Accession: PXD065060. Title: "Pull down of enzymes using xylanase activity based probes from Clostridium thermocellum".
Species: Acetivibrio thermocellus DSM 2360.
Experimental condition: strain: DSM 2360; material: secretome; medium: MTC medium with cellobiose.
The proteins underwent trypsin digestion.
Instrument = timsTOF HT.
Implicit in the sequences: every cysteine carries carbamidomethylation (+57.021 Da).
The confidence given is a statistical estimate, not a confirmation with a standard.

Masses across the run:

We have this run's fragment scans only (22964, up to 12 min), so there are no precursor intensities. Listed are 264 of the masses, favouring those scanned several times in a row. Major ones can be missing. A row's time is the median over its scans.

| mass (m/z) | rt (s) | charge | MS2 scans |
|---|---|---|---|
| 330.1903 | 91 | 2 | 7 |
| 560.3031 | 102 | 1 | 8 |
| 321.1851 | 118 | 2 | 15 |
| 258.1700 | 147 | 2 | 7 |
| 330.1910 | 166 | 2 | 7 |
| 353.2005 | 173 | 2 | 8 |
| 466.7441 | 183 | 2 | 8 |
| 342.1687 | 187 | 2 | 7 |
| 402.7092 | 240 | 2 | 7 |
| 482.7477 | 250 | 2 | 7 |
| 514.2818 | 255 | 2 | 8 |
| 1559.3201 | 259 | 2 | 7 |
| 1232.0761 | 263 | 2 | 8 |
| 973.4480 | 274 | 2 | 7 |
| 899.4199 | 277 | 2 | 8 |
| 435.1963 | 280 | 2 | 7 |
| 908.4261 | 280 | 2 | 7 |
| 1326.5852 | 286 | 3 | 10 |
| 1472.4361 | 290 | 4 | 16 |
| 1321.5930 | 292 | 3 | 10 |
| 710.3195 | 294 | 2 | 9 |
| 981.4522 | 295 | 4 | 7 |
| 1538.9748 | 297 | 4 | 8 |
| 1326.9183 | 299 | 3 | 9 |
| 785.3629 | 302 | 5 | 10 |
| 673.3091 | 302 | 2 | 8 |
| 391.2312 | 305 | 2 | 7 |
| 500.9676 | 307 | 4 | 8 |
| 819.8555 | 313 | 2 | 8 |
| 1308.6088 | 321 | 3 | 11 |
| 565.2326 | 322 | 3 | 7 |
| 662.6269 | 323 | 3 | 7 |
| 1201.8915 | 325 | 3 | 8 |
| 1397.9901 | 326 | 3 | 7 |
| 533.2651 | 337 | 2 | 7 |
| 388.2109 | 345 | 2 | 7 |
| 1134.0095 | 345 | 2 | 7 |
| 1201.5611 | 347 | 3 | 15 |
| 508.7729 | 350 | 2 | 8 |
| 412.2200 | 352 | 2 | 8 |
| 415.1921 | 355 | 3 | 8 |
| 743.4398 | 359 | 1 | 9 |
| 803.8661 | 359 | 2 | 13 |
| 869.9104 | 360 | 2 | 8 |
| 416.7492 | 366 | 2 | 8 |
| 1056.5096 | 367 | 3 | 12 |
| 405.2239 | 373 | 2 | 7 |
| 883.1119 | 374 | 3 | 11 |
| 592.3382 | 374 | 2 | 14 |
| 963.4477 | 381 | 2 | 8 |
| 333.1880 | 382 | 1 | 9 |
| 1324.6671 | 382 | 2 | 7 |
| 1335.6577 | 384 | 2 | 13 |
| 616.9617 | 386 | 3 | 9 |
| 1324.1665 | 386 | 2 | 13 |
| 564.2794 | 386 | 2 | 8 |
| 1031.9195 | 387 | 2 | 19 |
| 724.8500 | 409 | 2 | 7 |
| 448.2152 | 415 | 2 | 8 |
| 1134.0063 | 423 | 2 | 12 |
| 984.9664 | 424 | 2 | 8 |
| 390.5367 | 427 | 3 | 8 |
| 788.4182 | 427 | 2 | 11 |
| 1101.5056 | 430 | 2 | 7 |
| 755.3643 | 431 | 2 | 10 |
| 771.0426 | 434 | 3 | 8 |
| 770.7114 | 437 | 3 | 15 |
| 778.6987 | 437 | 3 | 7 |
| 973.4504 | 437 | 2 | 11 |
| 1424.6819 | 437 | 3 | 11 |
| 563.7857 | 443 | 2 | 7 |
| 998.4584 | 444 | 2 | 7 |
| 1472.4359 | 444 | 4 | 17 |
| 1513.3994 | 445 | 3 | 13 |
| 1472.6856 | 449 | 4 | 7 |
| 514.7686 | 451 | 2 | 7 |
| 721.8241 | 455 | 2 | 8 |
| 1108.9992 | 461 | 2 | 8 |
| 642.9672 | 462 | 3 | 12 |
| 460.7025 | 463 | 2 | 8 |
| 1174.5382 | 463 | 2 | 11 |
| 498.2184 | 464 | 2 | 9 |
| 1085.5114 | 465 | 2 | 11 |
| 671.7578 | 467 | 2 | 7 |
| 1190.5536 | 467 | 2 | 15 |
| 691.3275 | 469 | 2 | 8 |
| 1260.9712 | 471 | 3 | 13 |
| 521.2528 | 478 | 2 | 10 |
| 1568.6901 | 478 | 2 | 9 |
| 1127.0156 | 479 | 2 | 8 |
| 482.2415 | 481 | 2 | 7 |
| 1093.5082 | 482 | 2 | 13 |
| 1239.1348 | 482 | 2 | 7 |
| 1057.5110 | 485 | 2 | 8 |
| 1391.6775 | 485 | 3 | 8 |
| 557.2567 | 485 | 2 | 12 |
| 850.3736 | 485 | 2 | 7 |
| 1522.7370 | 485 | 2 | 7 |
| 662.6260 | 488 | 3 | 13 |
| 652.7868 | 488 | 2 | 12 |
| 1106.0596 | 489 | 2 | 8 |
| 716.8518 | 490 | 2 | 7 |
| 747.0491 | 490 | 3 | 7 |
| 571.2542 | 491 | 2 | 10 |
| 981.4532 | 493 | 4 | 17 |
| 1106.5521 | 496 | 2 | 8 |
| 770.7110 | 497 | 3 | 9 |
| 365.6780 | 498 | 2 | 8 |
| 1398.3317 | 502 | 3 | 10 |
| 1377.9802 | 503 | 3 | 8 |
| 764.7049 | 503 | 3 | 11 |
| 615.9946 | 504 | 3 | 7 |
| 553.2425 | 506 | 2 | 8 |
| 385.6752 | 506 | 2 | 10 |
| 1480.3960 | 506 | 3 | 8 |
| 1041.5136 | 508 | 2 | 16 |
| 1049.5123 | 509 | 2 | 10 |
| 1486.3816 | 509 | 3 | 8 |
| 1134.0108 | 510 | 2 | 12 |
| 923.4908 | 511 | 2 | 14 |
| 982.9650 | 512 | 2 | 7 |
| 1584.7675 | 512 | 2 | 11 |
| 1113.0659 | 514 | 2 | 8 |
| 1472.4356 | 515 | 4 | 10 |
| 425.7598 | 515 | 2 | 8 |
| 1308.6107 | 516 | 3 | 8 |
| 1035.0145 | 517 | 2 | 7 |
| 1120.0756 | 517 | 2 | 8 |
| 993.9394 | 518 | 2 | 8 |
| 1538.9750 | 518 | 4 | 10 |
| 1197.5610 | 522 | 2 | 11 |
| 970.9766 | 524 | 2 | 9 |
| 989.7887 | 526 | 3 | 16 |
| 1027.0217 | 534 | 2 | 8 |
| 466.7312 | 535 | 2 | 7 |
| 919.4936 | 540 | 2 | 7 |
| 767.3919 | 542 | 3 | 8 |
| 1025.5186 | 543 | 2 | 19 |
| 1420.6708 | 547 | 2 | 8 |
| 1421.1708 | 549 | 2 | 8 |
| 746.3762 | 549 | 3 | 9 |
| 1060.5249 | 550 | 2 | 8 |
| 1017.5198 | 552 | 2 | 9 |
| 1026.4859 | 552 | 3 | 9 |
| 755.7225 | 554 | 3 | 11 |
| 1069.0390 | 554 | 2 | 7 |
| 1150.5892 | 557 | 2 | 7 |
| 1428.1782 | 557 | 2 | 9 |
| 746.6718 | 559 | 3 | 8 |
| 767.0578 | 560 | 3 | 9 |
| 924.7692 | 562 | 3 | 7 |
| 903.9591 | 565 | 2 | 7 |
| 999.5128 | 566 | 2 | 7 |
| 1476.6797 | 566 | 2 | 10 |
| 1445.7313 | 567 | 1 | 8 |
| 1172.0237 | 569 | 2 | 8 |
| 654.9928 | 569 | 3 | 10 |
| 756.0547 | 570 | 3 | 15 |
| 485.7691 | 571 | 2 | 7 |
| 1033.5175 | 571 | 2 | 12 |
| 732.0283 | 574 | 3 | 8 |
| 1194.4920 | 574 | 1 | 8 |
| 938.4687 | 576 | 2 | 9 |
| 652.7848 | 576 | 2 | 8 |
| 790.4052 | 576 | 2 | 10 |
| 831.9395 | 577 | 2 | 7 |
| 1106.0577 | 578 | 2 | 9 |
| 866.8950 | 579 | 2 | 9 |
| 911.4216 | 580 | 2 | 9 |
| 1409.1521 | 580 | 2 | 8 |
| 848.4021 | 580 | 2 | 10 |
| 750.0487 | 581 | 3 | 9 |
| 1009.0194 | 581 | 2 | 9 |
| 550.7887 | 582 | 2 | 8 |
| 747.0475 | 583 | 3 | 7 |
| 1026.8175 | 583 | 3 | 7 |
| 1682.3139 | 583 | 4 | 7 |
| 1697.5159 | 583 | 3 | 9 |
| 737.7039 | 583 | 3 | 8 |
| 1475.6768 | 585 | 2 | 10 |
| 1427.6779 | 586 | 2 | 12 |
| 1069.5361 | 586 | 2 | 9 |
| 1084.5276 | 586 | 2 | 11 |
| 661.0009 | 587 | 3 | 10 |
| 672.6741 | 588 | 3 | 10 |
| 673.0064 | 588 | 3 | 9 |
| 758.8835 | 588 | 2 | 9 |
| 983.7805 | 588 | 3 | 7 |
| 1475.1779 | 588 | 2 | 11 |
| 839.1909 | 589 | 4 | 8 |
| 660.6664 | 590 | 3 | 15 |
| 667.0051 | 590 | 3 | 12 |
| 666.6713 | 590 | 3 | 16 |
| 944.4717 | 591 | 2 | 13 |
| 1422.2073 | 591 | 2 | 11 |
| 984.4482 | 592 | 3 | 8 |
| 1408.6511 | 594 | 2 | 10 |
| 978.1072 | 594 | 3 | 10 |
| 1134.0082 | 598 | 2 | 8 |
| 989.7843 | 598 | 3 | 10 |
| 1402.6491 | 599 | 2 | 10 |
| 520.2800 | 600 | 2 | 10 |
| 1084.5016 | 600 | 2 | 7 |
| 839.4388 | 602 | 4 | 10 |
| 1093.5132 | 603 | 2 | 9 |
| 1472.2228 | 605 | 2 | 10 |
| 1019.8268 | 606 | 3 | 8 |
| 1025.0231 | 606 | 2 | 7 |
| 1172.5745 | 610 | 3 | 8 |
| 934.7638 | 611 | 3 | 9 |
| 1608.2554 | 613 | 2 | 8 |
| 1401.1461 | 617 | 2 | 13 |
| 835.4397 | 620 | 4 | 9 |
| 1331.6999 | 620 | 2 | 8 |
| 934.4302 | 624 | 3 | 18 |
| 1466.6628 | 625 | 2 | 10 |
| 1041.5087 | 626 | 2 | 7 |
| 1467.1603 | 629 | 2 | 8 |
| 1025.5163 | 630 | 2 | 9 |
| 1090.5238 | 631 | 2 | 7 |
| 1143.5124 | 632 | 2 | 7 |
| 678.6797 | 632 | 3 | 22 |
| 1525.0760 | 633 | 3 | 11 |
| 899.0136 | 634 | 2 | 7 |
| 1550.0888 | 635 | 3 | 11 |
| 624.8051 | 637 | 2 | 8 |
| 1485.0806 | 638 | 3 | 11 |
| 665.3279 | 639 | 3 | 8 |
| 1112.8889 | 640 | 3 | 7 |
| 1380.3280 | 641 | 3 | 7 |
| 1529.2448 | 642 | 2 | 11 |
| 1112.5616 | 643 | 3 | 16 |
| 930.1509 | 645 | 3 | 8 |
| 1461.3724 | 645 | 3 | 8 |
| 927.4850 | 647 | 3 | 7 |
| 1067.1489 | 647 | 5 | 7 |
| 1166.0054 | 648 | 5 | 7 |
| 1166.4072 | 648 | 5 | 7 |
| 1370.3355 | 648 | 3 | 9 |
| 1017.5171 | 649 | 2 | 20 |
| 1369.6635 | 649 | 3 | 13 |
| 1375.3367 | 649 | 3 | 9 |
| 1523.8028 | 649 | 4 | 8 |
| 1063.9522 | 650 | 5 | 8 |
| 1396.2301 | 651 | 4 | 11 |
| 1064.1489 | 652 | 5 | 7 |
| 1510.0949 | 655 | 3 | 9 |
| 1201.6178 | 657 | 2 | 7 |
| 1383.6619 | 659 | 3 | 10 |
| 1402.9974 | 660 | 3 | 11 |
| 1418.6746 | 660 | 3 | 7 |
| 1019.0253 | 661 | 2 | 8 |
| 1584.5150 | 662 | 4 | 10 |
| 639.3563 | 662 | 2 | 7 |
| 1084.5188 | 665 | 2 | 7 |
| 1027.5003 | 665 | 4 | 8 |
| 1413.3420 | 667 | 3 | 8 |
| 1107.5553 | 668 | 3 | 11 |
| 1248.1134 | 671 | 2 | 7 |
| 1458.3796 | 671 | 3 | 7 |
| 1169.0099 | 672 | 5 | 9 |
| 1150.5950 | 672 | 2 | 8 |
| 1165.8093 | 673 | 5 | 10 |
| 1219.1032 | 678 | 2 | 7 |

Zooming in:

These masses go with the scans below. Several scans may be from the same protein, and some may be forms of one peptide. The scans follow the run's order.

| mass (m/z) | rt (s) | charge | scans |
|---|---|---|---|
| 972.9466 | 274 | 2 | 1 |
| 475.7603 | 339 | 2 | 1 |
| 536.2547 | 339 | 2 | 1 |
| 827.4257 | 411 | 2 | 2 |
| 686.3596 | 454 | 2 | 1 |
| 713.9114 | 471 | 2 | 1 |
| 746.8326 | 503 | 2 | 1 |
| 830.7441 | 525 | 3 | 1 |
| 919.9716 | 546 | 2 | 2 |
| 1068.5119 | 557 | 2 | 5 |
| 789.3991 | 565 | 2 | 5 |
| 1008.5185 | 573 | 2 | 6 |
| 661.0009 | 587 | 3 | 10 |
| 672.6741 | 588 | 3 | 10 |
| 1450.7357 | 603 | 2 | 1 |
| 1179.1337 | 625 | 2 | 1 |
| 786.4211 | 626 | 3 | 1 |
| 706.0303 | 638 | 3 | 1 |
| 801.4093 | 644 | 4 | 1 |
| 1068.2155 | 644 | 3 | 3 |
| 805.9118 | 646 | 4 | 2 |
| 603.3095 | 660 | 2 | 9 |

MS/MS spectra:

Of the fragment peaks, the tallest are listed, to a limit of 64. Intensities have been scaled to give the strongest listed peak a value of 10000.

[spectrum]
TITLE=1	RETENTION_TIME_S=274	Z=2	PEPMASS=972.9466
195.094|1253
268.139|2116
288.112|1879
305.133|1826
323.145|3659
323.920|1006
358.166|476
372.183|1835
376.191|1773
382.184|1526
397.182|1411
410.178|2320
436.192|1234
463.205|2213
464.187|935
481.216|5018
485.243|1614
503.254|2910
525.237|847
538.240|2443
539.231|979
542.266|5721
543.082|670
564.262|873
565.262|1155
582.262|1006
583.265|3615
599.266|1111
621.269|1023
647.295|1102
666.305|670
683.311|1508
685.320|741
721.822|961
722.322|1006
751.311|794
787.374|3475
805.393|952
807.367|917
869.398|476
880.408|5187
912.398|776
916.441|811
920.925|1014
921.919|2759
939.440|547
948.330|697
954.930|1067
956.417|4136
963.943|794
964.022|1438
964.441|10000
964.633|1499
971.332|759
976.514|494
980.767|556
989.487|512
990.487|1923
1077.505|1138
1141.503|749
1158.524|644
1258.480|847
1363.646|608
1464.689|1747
Assignment: NAHSATTWSGQYVGGAE[Dehydrated]AR
Probability: 80%
Alternatives: another sequence or form, probability 20%
From: Streptavidin (P22629, Streptomyces avidinii), a common contaminant, if the peptide is right
Assigned peaks:
964.441 precursor-NH3^2
542.266 y6
880.408 y17^2
481.216 b5
956.417 b9
323.145 b3
787.374 y8-NH3
410.178 b4
463.205 b5-H2O
305.133 b3-H2O
1464.689 y14
485.243 y5
382.184 a4
683.311 b7
397.182 internal HSAT
582.262 b6
722.322 b14-NH3^2
721.822 b14-H2O^2
464.187 b5-NH3
564.262 b6-H2O
525.237 y6-NH3
963.943 precursor-H2O^2
1141.503 b11
1363.646 y13
989.487 y10
869.398 b8

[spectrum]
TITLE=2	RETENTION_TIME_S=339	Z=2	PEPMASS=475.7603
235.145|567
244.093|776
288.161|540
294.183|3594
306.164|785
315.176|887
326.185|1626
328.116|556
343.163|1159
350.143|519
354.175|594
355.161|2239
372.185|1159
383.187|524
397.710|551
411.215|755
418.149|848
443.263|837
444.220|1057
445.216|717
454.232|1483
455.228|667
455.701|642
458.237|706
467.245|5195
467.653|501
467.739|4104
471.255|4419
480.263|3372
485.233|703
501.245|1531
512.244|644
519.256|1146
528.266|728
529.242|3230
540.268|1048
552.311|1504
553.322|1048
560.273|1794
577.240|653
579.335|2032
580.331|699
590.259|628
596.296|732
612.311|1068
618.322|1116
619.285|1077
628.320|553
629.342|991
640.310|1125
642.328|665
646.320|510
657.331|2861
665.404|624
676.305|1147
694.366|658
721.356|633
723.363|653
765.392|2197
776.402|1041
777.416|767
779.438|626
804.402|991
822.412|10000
Assignment: KDGAVWFK
Probability: 95%
From: Arginine--tRNA ligase (argS, A3DGS4)
Assigned peaks:
822.412 y7
467.245 precursor-NH3^2
471.255 b5
294.183 y2
480.263 y3
657.331 b6
355.161 b4-NH3
579.335 y4
454.232 b5-NH3
343.163 internal DGAV
372.185 b4
640.310 b6-NH3
776.402 a7
629.342 a6
804.402 b7
443.263 a5
244.093 internal DGA
354.175 b4-H2O

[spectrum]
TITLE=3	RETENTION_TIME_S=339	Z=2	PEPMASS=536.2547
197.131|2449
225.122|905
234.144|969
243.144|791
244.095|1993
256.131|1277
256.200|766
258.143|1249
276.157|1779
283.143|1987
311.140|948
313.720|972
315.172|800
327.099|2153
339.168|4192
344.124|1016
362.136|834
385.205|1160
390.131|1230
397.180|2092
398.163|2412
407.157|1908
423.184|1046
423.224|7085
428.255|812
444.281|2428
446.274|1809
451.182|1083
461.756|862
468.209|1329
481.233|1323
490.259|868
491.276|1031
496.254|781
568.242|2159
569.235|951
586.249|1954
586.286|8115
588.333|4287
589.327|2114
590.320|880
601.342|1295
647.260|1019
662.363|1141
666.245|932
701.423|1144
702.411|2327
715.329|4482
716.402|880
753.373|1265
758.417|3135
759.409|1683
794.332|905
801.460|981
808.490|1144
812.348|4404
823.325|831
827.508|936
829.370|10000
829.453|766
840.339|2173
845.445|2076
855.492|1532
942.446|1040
Assignment: ELNEYFEK
Probability: 99%
From: DUF1858 domain-containing protein (Cthe_3092, A3DK08)
Assigned peaks:
829.370 y6
586.286 y4
423.224 y3
715.329 y5
812.348 y6-NH3
339.168 b3-H2O
407.157 internal NEY
276.157 y2
468.209 b4-H2O
258.143 y2-H2O
225.122 b2-H2O

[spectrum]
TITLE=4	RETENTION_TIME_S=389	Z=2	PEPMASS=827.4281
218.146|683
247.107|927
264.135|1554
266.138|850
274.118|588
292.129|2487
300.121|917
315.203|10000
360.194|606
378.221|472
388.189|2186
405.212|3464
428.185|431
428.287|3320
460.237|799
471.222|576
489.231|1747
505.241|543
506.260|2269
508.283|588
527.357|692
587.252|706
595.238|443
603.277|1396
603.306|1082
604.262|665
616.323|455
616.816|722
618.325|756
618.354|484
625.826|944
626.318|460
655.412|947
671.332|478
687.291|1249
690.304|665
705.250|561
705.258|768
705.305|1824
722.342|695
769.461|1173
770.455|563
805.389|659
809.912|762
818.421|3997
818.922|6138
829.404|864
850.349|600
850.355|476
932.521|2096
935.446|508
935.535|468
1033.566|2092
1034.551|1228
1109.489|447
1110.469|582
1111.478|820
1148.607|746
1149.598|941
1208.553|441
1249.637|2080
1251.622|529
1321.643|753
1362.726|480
Assignment: QYITDTYNGAVIPAK
Probability: 99%
From: Lipoprotein (Cthe_1555, A3DFQ2)
Assigned peaks:
315.203 y3
818.922 precursor-NH3^2
818.421 precursor-H2O^2
405.212 b3
428.287 y4
292.129 b2
506.260 b4
388.189 b3-NH3
932.521 y9
1033.566 y10
1249.637 y12
705.305 b6-NH3
489.231 b4-NH3
264.135 a2
603.277 b5-H2O
769.461 y8
655.412 y7
1321.643 b12-H2O
1148.607 y11
616.816 y12-NH3^2
722.342 b6
527.357 y5
218.146 y2
604.262 b5-NH3
274.118 b2-H2O
508.283 y10-H2O^2
1110.469 b10-NH3
1362.726 y13
616.323 y12-H2O^2
1109.489 b10-H2O
1208.553 b11-H2O

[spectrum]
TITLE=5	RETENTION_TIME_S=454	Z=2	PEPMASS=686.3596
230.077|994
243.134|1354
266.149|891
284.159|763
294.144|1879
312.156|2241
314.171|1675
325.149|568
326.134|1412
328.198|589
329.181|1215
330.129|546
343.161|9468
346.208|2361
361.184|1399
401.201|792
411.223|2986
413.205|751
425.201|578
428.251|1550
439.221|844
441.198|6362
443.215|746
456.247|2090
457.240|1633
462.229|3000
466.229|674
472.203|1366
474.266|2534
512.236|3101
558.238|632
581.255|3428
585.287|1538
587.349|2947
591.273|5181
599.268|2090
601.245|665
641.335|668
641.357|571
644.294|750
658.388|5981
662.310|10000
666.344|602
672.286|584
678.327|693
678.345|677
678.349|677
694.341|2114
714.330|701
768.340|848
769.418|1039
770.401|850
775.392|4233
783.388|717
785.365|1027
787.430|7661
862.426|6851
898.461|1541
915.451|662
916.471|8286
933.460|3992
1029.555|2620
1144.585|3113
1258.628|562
Assignment: LNDLEEALQQAK
Probability: 99%
From: Keratin, type II cytoskeletal 2 epidermal (KRT2, P35908, Homo sapiens) (or a close relative), a common contaminant
Assigned peaks:
343.161 b3
916.471 y8
787.430 y7
658.388 y6
1144.585 y10
587.349 y5
1029.555 y9
474.266 y4
346.208 y3
456.247 b4
314.171 internal EAL
457.240 y4-NH3
428.251 a4
585.287 b5
326.134 b3-NH3
472.203 internal NDLE
243.134 internal LE
329.181 y3-NH3
769.418 y7-H2O
785.365 b7
230.077 internal ND
770.401 y7-NH3
768.340 b7-NH3
439.221 b4-NH3
443.215 internal LEEA
714.330 b6
328.198 y3-H2O
641.357 y6-NH3
325.149 b3-H2O
1258.628 y11
330.129 internal EEA

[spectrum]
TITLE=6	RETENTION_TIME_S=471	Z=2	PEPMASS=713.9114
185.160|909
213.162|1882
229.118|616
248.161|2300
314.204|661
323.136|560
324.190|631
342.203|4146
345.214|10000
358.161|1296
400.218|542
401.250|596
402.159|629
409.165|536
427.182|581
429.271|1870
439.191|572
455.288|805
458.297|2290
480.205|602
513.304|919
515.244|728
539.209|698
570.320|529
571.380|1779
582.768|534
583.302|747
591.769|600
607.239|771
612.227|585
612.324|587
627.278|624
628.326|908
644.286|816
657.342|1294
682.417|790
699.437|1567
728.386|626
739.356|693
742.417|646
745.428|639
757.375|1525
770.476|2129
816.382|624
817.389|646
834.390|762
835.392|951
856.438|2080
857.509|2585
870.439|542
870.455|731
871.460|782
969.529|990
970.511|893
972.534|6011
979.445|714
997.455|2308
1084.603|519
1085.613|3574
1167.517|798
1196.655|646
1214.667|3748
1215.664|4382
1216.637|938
Assignment: IVELDSAQIIPTK
Probability: 99%
From: Lipoprotein (Cthe_1555, A3DFQ2)
Assigned peaks:
345.214 y3
972.534 y9
1215.664 y11 isotope
342.203 b3
1214.667 y11
1085.613 y10
857.509 y8
248.161 y2
458.297 y4
770.476 y7
856.438 b8
213.162 b2
571.380 y5
699.437 y6
358.161 internal ELD
657.342 b6
969.529 b9
455.288 b4
682.417 y6-NH3
314.204 a3
1196.655 y11-H2O
324.190 b3-H2O
402.159 internal DSAQ
728.386 b7
229.118 internal VE
400.218 internal SAQI
570.320 b5

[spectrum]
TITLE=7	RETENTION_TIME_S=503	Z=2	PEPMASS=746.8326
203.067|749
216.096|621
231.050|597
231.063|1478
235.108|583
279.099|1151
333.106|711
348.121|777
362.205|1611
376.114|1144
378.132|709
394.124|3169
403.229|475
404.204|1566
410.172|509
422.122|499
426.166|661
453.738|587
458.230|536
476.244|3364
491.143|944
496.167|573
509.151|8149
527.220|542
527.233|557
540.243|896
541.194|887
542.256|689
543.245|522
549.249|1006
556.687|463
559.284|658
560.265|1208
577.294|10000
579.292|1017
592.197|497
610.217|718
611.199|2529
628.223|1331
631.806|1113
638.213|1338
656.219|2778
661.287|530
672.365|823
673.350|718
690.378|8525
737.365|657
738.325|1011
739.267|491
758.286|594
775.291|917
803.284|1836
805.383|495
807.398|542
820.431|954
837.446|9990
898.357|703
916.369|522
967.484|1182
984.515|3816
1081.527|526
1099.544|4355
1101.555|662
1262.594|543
Assignment: DDYDFFITNTNK
Probability: 99%
From: Lipoprotein (Cthe_1555, A3DFQ2)
Assigned peaks:
577.294 y5
837.446 y7
690.378 y6
509.151 b4
1099.544 y9
984.515 y8
476.244 y4
394.124 b3
656.219 b5
803.284 b6
362.205 y3
231.063 b2
638.213 b5-H2O
628.223 a5
560.265 y5-NH3
967.484 y8-NH3
279.099 internal DY
376.114 b3-H2O
631.806 y10^2
738.325 precursor-NH3^2
491.143 b4-H2O
775.291 a6
541.194 internal DYDF
672.365 y6-H2O
203.067 a2
673.350 y6-NH3
898.357 b7-H2O
426.166 internal YDF
559.284 y5-H2O
216.096 internal TN
1262.594 y10
1081.527 y9-H2O
916.369 b7
410.172 internal DFF

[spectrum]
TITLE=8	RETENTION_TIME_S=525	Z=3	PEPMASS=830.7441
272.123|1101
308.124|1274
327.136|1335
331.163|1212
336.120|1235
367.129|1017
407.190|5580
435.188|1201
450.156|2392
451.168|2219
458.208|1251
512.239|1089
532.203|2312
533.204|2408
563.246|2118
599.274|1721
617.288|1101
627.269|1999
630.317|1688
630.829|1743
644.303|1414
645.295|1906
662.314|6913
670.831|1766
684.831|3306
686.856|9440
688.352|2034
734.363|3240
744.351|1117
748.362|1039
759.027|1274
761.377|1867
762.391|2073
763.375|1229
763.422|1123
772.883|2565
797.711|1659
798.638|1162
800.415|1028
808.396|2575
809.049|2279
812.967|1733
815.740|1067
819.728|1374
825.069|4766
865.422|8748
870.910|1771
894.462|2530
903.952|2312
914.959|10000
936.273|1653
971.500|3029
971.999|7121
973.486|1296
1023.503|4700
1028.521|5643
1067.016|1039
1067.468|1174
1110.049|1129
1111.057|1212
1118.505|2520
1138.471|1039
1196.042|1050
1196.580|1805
Assignment: VN[Deamidated]GYNLVNAGDIHVEPITAYSDK
Probability: 95%
From: Lipoprotein (Cthe_1555, A3DFQ2)
Assigned peaks:
914.959 y17^2
686.856 y12^2
865.422 y16^2
662.314 b6
1028.521 y19^2
407.190 a4
825.069 precursor-NH3^3
1023.503 y9
684.831 b13^2
734.363 b14^2
971.500 y18^2
808.396 y15^2
772.883 y14^2
894.462 y8
1118.505 b11
532.203 b5-NH3
903.952 b17^2
645.295 b6-NH3
761.377 b7
630.317 y11^2
644.303 b6-H2O
336.120 internal N[Deamidated]GY
331.163 y3-H2O
435.188 b4
1110.049 y20^2
744.351 b7-NH3
272.123 b3
512.239 y4

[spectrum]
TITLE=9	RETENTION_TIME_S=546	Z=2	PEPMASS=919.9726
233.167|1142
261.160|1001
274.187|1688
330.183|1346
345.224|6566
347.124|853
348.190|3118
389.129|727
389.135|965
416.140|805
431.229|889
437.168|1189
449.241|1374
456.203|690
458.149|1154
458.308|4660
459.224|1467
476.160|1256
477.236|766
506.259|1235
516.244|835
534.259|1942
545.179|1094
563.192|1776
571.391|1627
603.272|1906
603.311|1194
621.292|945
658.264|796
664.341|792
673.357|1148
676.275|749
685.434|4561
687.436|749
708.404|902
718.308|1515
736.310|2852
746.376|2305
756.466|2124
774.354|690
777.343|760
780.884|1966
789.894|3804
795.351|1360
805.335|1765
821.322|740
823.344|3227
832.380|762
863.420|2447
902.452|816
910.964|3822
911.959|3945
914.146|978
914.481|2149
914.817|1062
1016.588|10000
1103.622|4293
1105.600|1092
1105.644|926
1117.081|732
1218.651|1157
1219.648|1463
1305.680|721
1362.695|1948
Assignment: LFSEGSDSPYANIIAVR
Probability: 99%
From: Lipoprotein (Cthe_1555, A3DFQ2)
Assigned peaks:
1016.588 y9
345.224 y3
458.308 y4
685.434 y6
1103.622 y10
910.964 precursor-H2O^2
789.894 y15^2
823.344 b8
348.190 b3
736.310 b7
863.420 y16^2
746.376 y14^2
756.466 y7
780.884 y15-H2O^2
1362.695 y13
534.259 b5
603.272 b6-H2O
805.335 b8-H2O
274.187 y2
571.391 y5
718.308 b7-H2O
459.224 b4-H2O
1219.648 y11 isotope
449.241 a4
795.351 a8
330.183 b3-H2O
506.259 a5
1218.651 y11
233.167 a2
261.160 b2
621.292 b6
516.244 b5-H2O
477.236 b4
389.129 internal EGSD
1305.680 y12

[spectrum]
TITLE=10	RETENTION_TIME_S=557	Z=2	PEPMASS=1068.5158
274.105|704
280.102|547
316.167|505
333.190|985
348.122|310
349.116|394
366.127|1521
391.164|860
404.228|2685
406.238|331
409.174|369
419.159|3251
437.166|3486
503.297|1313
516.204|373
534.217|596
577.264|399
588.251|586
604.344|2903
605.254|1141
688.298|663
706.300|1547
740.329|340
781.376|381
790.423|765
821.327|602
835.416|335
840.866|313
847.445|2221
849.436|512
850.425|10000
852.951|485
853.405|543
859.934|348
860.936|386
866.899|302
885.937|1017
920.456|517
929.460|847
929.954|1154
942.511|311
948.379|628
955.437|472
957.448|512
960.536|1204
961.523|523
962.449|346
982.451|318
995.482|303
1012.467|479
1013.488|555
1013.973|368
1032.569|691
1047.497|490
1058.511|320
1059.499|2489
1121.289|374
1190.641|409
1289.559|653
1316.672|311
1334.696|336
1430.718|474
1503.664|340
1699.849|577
Assignment: YDSAPATDGS[Dehydrated]GTALGWTVAWK
Probability: 40%
Alternatives: YDSAPATDGSGT[Dehydrated]ALGWTVAWK, probability 35%; YDSAPATD[Dehydrated]GSGTALGWTVAWK, probability 5%; another sequence or form, probability 20%
Positional isomers that this scan does not fully resolve.
From: Streptavidin (P22629, Streptomyces avidinii), a common contaminant
Assigned peaks for the first candidate:
850.425 y17^2
437.166 b4
419.159 b4-H2O
604.344 y5
404.228 y3
1059.499 precursor-H2O^2
847.445 y7
706.300 b7
366.127 b3
503.297 y4
960.536 y8
929.954 y19^2 isotope
605.254 b6
885.937 y18^2
333.190 y2
929.460 y19^2
790.423 y6
274.105 internal DSA
688.298 b7-H2O
1289.559 b14
821.327 b8
534.217 b5
1699.849 y17
920.456 y19-H2O^2
316.167 y2-NH3
1430.718 y14
577.264 a6
516.204 b5-H2O
409.174 a4
942.511 y8-H2O
348.122 b3-H2O

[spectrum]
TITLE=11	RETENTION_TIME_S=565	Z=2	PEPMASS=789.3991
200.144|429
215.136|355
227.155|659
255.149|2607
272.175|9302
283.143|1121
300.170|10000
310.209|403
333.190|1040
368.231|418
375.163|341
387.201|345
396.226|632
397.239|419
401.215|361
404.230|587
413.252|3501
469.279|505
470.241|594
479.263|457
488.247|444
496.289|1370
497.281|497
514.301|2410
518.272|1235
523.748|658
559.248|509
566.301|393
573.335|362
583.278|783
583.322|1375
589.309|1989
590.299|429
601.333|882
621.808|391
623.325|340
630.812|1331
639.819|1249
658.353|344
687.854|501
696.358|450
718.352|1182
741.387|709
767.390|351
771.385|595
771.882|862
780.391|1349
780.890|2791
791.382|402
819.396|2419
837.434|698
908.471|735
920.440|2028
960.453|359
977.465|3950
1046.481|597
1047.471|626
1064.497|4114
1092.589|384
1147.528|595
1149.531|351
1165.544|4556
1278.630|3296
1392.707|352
Assignment: WLLTSGTTEANAWK
Probability: 99%
From: Streptavidin (P22629, Streptomyces avidinii), a common contaminant
Assigned peaks:
300.170 b2
272.175 a2
1165.544 y11
1064.497 y10
977.465 y9
413.252 b3
1278.630 y12
780.890 precursor-NH3^2
819.396 y7
514.301 b4
920.440 y8
589.309 y5
583.322 b5-H2O
496.289 b4-H2O
780.391 precursor-H2O^2
630.812 y12-H2O^2
639.819 y12^2
518.272 y4
718.352 y6
333.190 y2
601.333 b5
583.278 y11^2
741.387 b7-H2O
523.748 y10-H2O^2
1047.471 y10-NH3
1046.481 y10-H2O
1147.528 y11-H2O
404.230 y3
687.854 y13-NH3^2
696.358 y13^2
573.335 a5
387.201 y3-NH3
658.353 b6

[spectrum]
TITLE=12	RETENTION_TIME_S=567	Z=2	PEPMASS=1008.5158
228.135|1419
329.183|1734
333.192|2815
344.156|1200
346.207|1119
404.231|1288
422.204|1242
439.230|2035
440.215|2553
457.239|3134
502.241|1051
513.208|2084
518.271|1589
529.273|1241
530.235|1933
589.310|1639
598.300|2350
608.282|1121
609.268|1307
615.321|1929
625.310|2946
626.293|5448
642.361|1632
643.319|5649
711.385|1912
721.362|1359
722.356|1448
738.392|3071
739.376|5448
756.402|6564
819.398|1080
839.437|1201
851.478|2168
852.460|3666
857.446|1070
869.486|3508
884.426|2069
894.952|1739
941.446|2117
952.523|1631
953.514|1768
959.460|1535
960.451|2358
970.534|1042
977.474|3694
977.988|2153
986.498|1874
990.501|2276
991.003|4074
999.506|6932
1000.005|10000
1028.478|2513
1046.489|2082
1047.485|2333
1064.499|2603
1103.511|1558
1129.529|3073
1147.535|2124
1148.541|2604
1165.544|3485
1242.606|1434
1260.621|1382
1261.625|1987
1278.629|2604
Assignment: INTQWLLTSGT[Dehydrated]TEANAWK
Probability: 45%
Alternatives: INTQWLLTS[Dehydrated]GTTEANAWK, probability 40%; another sequence or form, probability 15%
Positional isomers that this scan does not fully resolve.
From: Streptavidin (P22629, Streptomyces avidinii), a common contaminant
Assigned peaks for the first candidate:
1000.005 precursor-NH3^2
999.506 precursor-H2O^2
756.402 b6
643.319 b5
626.293 b5-NH3
739.376 b6-NH3
852.460 b7-NH3
869.486 b7
457.239 b4
1129.529 y11-H2O
738.392 b6-H2O
625.310 b5-H2O
333.192 y2
1148.541 y11 isotope
440.215 b4-NH3
1028.478 y10-H2O
1047.485 y10 isotope
851.478 b7-H2O
1147.535 y11
941.446 y9-H2O
1046.489 y10
884.426 y8-H2O
439.230 b4-H2O
1261.625 y12 isotope
530.235 internal NTQW
615.321 a5
953.514 b8-NH3
894.952 y16^2
329.183 b3
589.310 y5
952.523 b8-H2O
518.271 y4
959.460 y9
1242.606 y12-H2O
228.135 b2
1260.621 y12
404.231 y3
529.273 internal TQWL
344.156 internal NTQ
819.398 y7
970.534 b8

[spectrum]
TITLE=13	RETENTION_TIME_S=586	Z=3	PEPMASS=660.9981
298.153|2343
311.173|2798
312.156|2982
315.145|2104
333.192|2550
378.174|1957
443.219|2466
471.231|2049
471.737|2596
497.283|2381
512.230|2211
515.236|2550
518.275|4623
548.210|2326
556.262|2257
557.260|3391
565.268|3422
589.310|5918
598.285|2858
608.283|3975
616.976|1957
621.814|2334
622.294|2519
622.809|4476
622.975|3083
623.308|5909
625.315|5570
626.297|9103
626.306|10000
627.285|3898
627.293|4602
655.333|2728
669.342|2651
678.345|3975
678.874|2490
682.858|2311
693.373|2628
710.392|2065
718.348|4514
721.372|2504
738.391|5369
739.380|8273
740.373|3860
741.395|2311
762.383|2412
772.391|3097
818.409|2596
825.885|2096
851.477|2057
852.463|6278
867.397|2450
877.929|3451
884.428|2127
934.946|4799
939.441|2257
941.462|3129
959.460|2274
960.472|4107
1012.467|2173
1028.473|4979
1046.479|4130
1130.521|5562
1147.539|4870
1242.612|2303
Assignment: NVQDAIADAEQRGEH[Oxidation]ALK
Probability: 30%
Alternatives: another sequence or form, probability 70%
From: Keratin, type II cytoskeletal 2 epidermal (KRT2, P35908, Homo sapiens) (or a close relative), a common contaminant, if the peptide is right
Assigned peaks:
626.306 y11-H2O^2
623.308 b6-H2O
655.333 precursor-NH3^3
884.428 y16^2
825.885 b15^2

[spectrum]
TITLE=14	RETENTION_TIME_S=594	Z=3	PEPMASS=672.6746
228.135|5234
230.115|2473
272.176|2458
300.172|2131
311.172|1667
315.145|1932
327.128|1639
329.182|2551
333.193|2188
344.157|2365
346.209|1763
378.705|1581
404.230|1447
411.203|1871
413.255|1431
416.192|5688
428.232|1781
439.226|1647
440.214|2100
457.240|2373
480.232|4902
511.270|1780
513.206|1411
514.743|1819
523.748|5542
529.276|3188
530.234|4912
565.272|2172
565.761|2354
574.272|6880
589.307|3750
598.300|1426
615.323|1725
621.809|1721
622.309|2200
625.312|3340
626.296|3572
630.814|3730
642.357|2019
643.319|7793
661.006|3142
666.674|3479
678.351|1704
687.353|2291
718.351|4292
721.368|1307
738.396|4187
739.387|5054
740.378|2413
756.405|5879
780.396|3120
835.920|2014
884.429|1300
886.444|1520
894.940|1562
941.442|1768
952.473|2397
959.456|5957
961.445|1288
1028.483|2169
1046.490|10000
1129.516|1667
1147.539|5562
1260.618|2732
Assignment: INTQWLLTSGT[Dehydrated]TEANAWK
Probability: 45%
Alternatives: INTQWLLTSGTT[Dehydrated]EANAWK, probability 40%
Positional isomers that this scan does not fully resolve.
From: Streptavidin (P22629, Streptomyces avidinii), a common contaminant
Assigned peaks for the first candidate:
1046.490 y10
643.319 b5
574.272 y11^2
959.456 y9
756.405 b6
416.192 internal TQW
1147.539 y11
523.748 y10^2
228.135 b2
530.234 internal NTQW
480.232 y9^2
718.351 y6
738.396 b6-H2O
589.307 y5
630.814 y12^2
626.296 b5-NH3
666.674 precursor-H2O^3
625.312 b5-H2O
529.276 internal TQWL
780.396 y14^2
1260.618 y12
329.182 b3
230.115 internal TQ
272.176 internal WL-CO
457.240 b4
344.157 internal NTQ
565.761 y11-NH3^2
687.353 y13^2
622.309 y12-H2O^2 isotope
333.193 y2
565.272 y11-H2O^2
1028.483 y10-H2O
300.172 internal WL
440.214 b4-NH3
315.145 internal QW
514.743 y10-H2O^2
428.232 internal QWL
941.442 y9-H2O
615.323 a5
621.809 y12-H2O^2
678.351 y13-H2O^2
311.172 b3-H2O
1129.516 y11-H2O
439.226 b4-H2O
894.940 y16^2
886.444 y16-NH3^2
404.230 y3
413.255 internal WLL
884.429 y8-H2O

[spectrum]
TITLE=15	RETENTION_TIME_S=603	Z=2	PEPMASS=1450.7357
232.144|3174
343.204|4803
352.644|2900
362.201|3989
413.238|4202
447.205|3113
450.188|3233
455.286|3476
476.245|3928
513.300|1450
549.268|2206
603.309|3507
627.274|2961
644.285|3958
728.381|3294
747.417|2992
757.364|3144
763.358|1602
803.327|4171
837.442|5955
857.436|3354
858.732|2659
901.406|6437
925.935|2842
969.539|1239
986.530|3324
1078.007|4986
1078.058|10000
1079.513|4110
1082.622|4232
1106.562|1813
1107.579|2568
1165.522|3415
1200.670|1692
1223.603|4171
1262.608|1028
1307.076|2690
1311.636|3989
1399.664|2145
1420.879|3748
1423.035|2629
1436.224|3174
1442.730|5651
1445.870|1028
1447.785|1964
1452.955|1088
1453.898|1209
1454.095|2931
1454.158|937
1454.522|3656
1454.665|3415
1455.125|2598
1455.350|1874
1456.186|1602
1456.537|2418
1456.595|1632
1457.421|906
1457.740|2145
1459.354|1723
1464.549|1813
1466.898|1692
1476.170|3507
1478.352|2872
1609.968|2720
Compared with scan 7, this peptide measures about 1407.81 Da heavier. Shared peaks include that scan's y3, y4, y7 and y10.
Assignment: IVELDSAQIIPTKDDYDFFITNTNK
Probability: 90%
From: Lipoprotein (Cthe_1555, A3DFQ2)
Assigned peaks:
1078.058 y18-H2O^2
901.406 y15-NH3^2
837.442 y7
1082.622 b10
1223.603 y21^2
362.201 y3
1311.636 b23-H2O^2
476.245 y4
455.286 b4
728.381 b7
969.539 b9
1262.608 y10

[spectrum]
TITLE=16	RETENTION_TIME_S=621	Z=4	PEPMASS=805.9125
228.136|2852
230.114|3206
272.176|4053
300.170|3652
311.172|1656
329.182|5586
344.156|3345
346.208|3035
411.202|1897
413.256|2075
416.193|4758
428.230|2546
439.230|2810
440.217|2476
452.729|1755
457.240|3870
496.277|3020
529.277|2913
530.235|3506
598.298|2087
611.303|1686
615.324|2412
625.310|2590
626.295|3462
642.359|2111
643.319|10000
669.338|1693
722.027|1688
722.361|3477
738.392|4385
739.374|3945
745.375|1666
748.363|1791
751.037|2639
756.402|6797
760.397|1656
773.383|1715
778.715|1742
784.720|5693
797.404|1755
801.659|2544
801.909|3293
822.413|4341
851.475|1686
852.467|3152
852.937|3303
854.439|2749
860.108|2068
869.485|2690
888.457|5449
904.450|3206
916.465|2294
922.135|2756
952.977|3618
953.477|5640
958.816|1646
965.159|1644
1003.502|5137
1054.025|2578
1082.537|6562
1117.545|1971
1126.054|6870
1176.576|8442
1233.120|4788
Assignment: INTQWLLTSGTTEANAWKSTLVGHDTFTK
Probability: 99%
From: Streptavidin (P22629, Streptomyces avidinii), a common contaminant
Assigned peaks:
643.319 b5
1176.576 y22^2
1126.054 y21^2
756.402 b6
1082.537 y20^2
784.720 y22^3
953.477 y17^2 isotope
329.182 b3
888.457 y16^2
1003.502 y18^2
1233.120 y23^2
416.193 internal TQW
738.392 b6-H2O
822.413 y23^3
272.176 internal WL-CO
739.374 b6-NH3
457.240 b4
300.170 internal WL
952.977 y17^2
530.235 internal NTQW
722.361 y20^3 isotope
626.295 b5-NH3
344.156 internal NTQ
852.937 y15^2
801.909 precursor-NH3^4 isotope
230.114 internal TQ
904.450 y8
852.467 b7-NH3
496.277 y4
529.277 internal TQWL
228.136 b2
439.230 b4-H2O
922.135 y25^3
869.485 b7
751.037 y21^3
625.310 b5-H2O
1054.025 y19^2
428.230 internal QWL
801.659 precursor-NH3^4
440.217 b4-NH3
615.324 a5
413.256 internal WLL
860.108 y24^3
1117.545 y21-NH3^2
748.363 y6
452.729 y8^2
669.338 y18^3
722.027 y20^3
611.303 y5
851.475 b7-H2O
311.172 b3-H2O
760.397 y13^2

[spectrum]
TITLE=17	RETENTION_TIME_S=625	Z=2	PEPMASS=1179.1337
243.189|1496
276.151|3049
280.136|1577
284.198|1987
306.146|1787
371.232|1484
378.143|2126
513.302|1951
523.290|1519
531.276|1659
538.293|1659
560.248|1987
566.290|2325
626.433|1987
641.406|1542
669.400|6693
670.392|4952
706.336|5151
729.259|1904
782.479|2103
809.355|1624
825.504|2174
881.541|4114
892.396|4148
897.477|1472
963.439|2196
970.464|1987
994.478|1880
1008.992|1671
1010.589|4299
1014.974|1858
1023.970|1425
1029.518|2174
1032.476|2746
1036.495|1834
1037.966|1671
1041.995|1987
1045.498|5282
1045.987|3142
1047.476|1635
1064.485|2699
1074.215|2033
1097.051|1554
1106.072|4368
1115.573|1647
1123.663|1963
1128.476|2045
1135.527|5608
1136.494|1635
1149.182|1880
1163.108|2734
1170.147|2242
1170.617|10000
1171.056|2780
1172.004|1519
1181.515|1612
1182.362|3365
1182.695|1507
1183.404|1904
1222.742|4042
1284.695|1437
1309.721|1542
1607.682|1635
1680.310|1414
Assignment: LKEQGIIVELVATAADNTTNEK
Probability: 99%
From: Lipoprotein (Cthe_1555, A3DFQ2)
Assigned peaks:
1170.617 precursor-NH3^2
669.400 b6
1135.527 y11
706.336 y6
1106.072 b21^2
1010.589 b9
892.396 y8
881.541 b8
1222.742 b11
276.151 y2
1064.485 y10
1170.147 precursor-H2O^2
963.439 y9
782.479 b7
284.198 internal GII
1123.663 b10
538.293 b5-H2O
1047.476 y10-NH3
371.232 b3

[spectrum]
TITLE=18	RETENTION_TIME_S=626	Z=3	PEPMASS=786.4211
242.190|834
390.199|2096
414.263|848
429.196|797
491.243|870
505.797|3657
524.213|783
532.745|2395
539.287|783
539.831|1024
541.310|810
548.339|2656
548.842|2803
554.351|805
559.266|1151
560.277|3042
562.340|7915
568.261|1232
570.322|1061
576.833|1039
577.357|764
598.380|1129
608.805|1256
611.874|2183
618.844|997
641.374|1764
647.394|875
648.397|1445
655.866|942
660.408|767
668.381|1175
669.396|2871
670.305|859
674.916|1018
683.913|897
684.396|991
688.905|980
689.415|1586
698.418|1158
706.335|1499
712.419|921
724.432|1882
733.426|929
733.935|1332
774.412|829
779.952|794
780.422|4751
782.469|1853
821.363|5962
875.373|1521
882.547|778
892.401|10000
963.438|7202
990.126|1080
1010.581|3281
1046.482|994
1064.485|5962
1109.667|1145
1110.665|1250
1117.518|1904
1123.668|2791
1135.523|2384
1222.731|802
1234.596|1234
The same neutral mass as scan 17, at another charge and at about the same time. The peaks in common include scan 17's b9, b10, b11, y6, y8, y9, y10 and y11.
Assignment: LKEQGIIVELVATAADNTTNEK
Probability: 99%
From: Lipoprotein (Cthe_1555, A3DFQ2)
Assigned peaks:
892.401 y8
562.340 b10^2
963.438 y9
821.363 y7
1064.485 y10
780.422 precursor-H2O^3
505.797 b9^2
1010.581 b9
669.396 b6
1123.668 b10
532.745 y10^2
1135.523 y11
611.874 b11^2
390.199 y3
1117.518 y11-H2O
724.432 b14-H2O^2
782.469 b7
689.415 b13-NH3^2
875.373 y8-NH3
706.335 y6
608.805 y12-H2O^2
1234.596 y12
568.261 y11^2
559.266 y11-H2O^2
1046.482 y10-H2O
688.905 b13-H2O^2
733.426 b14^2
647.394 b12^2
491.243 y4
242.190 b2
1222.731 b11
539.287 b5-NH3

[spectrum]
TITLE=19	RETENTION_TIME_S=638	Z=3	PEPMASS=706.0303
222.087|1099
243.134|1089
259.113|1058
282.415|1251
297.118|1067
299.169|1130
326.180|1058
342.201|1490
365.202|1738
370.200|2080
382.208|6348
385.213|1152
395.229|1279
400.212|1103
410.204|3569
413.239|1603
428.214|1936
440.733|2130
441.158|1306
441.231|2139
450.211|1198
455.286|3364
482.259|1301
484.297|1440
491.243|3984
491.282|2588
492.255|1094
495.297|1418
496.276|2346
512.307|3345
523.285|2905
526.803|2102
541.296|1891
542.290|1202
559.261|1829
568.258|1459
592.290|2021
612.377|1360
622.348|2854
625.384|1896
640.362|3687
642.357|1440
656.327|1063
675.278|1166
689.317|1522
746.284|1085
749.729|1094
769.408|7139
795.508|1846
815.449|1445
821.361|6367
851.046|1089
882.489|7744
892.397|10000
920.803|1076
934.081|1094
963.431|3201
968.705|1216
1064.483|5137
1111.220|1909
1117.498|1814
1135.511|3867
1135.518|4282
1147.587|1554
Compared with scan 18, this peptide measures about 241.17 Da lighter. Recurring here: scan 18's y4, y7, y8, y9, y10, y11 and y11^2. Shifted by that mass: that scan's b6 to 428.214 (b4 here), b7 to 541.296 (b5 here), b9 to 769.408 (b7 here), b10 to 882.489 (b8 here).
Assignment: EQGIIVELVATAADNTTNEK
Probability: 99%
From: Lipoprotein (Cthe_1555, A3DFQ2)
Assigned peaks:
892.397 y8
882.489 b8
769.408 b7
821.361 y7
1064.483 y10
1135.518 y11
491.243 y4
640.362 b6
410.204 b4-H2O
455.286 internal IIVE
963.431 y9
523.285 b5-H2O
622.348 b6-H2O
592.290 y5
428.214 b4
541.296 b5
559.261 y11-H2O^2
1117.498 y11-H2O
413.239 internal ELVA
689.317 y6-NH3
342.201 internal IVE
568.258 y11^2
299.169 internal QGI
243.134 internal EL
297.118 b3-H2O

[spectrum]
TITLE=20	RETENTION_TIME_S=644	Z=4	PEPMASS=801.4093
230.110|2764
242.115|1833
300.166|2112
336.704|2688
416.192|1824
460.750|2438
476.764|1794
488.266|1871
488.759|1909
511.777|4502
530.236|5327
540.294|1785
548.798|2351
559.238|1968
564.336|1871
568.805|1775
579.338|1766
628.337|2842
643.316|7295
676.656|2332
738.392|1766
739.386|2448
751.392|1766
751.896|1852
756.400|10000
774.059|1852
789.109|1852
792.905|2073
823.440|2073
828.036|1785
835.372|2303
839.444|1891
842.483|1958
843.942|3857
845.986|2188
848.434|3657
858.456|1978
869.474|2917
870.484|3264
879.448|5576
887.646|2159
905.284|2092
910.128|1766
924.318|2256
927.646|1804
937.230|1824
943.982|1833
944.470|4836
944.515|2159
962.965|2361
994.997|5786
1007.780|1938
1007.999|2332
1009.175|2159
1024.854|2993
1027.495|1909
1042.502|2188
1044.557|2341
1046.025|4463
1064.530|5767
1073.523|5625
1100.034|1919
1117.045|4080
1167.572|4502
Assignment: INTQWLLTSGTTEANAWKS[Dehydrated]TLVGHDTFTK
Probability: 10%
Alternatives: INTQWLLTSGTTEANAWKST[Dehydrated]LVGHDTFTK, probability 5%; INTQWLLTSGTTEANAWKSTLVGHDT[Dehydrated]FTK, probability 5%; INTQWLLTSGTTEANAWKSTLVGHDTFT[Dehydrated]K, probability 5%; another sequence or form, probability 75%
Positional isomers that this scan does not fully resolve.
From: Streptavidin (P22629, Streptomyces avidinii), a common contaminant, if the peptide is right
Assigned peaks for the first candidate:
756.400 b6
643.316 b5
1064.530 y20-H2O^2
1073.523 y20^2
879.448 y16^2
530.236 internal NTQW
1167.572 y22^2
1117.045 y21^2
843.942 y15^2
869.474 b7
739.386 b6-NH3
751.896 y13^2 isotope
943.982 y17^2
416.192 internal TQW
738.392 b6-H2O
751.392 y13^2

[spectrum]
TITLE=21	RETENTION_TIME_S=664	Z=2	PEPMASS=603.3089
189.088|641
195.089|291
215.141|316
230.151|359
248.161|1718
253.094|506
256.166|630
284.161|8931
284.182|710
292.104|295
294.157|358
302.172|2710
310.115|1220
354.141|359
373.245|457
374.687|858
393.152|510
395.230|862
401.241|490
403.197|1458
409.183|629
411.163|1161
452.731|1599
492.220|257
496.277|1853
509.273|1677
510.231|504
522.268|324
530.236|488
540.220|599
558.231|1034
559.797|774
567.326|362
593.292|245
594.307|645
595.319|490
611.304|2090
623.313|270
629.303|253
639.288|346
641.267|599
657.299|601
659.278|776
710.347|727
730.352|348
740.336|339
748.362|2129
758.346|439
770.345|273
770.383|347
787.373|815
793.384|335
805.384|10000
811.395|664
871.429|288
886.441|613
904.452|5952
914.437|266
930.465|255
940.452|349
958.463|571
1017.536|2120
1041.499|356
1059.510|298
Compared with scan 16, this peptide measures about 2015.02 Da lighter. The peaks in common include scan 16's y4, y5, y6, y8 and y8^2.
Assignment: STLVGHDTFTK
Probability: 99%
From: Streptavidin (P22629, Streptomyces avidinii), a common contaminant
Assigned peaks:
805.384 y7
284.161 b3-H2O
904.452 y8
302.172 b3
748.362 y6
1017.536 y9
611.304 y5
496.277 y4
248.161 y2
509.273 y9^2
452.731 y8^2
403.197 y7^2
310.115 internal GHD
411.163 internal GHDT
395.230 y3
374.687 y6^2
787.373 y7-H2O
559.797 y10^2
710.347 b7
811.395 b8
594.307 precursor-H2O^2
189.088 b2
409.183 internal VGHD
886.441 y8-H2O
958.463 b9
253.094 internal HD
401.241 b4
595.319 b6
373.245 a4
567.326 a6
354.141 internal HDT
230.151 y2-H2O
294.157 internal VGH
1041.499 b10-H2O
940.452 b9-H2O
730.352 y6-H2O
793.384 b8-H2O
215.141 internal TL
1059.510 b10
195.089 internal GH
930.465 a9
593.292 y5-H2O

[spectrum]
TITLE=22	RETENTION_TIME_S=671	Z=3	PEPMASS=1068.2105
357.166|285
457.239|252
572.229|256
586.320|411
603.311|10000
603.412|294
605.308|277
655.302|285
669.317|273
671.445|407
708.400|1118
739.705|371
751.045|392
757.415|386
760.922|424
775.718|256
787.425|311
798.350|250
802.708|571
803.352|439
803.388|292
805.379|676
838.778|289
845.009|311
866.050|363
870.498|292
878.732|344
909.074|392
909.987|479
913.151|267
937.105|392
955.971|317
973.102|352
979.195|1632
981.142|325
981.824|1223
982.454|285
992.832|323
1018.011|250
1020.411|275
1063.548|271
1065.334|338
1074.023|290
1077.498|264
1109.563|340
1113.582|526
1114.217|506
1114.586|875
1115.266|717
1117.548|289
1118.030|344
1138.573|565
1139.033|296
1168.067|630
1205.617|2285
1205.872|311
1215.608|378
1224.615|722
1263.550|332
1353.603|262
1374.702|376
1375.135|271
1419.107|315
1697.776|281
Assignment: INTQWLLTSGTT[Dehydrated]EANAWKSTLVGHDTFTK
Probability: 10%
Alternatives: INTQWLLTSGT[Dehydrated]TEANAWKSTLVGHDTFTK, probability 10%; INTQWLLTSGTTE[Dehydrated]ANAWKSTLVGHDTFTK, probability 10%; another sequence or form, probability 70%
Positional isomers that this scan does not fully resolve.
From: Streptavidin (P22629, Streptomyces avidinii), a common contaminant, if the peptide is right
Assigned peaks for the first candidate:
603.311 y11^2
1205.617 y11
1114.586 b10
805.379 y7
1215.608 y23-NH3^2
457.239 b4

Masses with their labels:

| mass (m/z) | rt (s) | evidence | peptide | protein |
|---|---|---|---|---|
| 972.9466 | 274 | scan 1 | NAHSATTWSGQYVGGAE[Dehydrated]AR (uncertain) | Streptavidin (P22629) of Streptomyces avidinii, a contaminant, if the peptide is right |
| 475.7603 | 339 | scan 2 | KDGAVWFK | argS |
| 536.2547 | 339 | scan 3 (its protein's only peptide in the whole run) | ELNEYFEK | DUF1858 domain-containing protein (A3DK08) (rests on one peptide) |
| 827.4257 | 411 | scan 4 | QYITDTYNGAVIPAK | Lipoprotein (A3DFQ2) |
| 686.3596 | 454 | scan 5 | LNDLEEALQQAK | KRT2 of Homo sapiens (or a close relative), a contaminant |
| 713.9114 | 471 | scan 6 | IVELDSAQIIPTK | Lipoprotein (A3DFQ2) |
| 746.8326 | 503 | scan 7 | DDYDFFITNTNK | Lipoprotein (A3DFQ2) |
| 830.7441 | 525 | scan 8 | VN[Deamidated]GYNLVNAGDIHVEPITAYSDK | Lipoprotein (A3DFQ2) |
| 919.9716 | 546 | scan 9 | LFSEGSDSPYANIIAVR | Lipoprotein (A3DFQ2) |
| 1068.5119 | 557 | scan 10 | YDSAPATDGS[Dehydrated]GTALGWTVAWK (site uncertain) | Streptavidin (P22629) of Streptomyces avidinii, a contaminant |
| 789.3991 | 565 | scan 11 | WLLTSGTTEANAWK | Streptavidin (P22629) of Streptomyces avidinii, a contaminant |
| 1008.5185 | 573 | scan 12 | INTQWLLTSGT[Dehydrated]TEANAWK (site uncertain) | Streptavidin (P22629) of Streptomyces avidinii, a contaminant |
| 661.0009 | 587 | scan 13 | NVQDAIADAEQRGEH[Oxidation]ALK (only a guess) | KRT2 of Homo sapiens (or a close relative), a contaminant, if the peptide is right |
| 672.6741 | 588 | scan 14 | INTQWLLTSGT[Dehydrated]TEANAWK (site uncertain) | Streptavidin (P22629) of Streptomyces avidinii, a contaminant |
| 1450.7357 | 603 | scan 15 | IVELDSAQIIPTKDDYDFFITNTNK | Lipoprotein (A3DFQ2) |
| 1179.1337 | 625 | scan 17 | LKEQGIIVELVATAADNTTNEK | Lipoprotein (A3DFQ2) |
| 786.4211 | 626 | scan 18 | LKEQGIIVELVATAADNTTNEK | Lipoprotein (A3DFQ2) |
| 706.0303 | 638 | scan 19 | EQGIIVELVATAADNTTNEK | Lipoprotein (A3DFQ2) |
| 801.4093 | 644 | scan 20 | INTQWLLTSGTTEANAWKS[Dehydrated]TLVGHDTFTK (only a guess) | Streptavidin (P22629) of Streptomyces avidinii, a contaminant, if the peptide is right |
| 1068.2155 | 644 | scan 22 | INTQWLLTSGTT[Dehydrated]EANAWKSTLVGHDTFTK (only a guess) | Streptavidin (P22629) of Streptomyces avidinii, a contaminant, if the peptide is right |
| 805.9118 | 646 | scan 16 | INTQWLLTSGTTEANAWKSTLVGHDTFTK | Streptavidin (P22629) of Streptomyces avidinii, a contaminant |
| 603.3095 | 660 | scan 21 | STLVGHDTFTK | Streptavidin (P22629) of Streptomyces avidinii, a contaminant |

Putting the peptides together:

- Scans 4, 6, 7, 8, 9, 15, 17, 18 and 19: 8 peptides of Lipoprotein (Cthe_1555, A3DFQ2). These scans cover residues 76-97, 120-142, 203-227, 238-254 and 277-291 of its 294 residues.
- Scans 10, 11, 12, 14, 16 and 21: 5 peptides of Streptavidin (P22629, Streptomyces avidinii), a common contaminant. These scans cover residues 84-104 and 128-156 of its 183 residues. Scans 1, 20 and 22 may belong here too.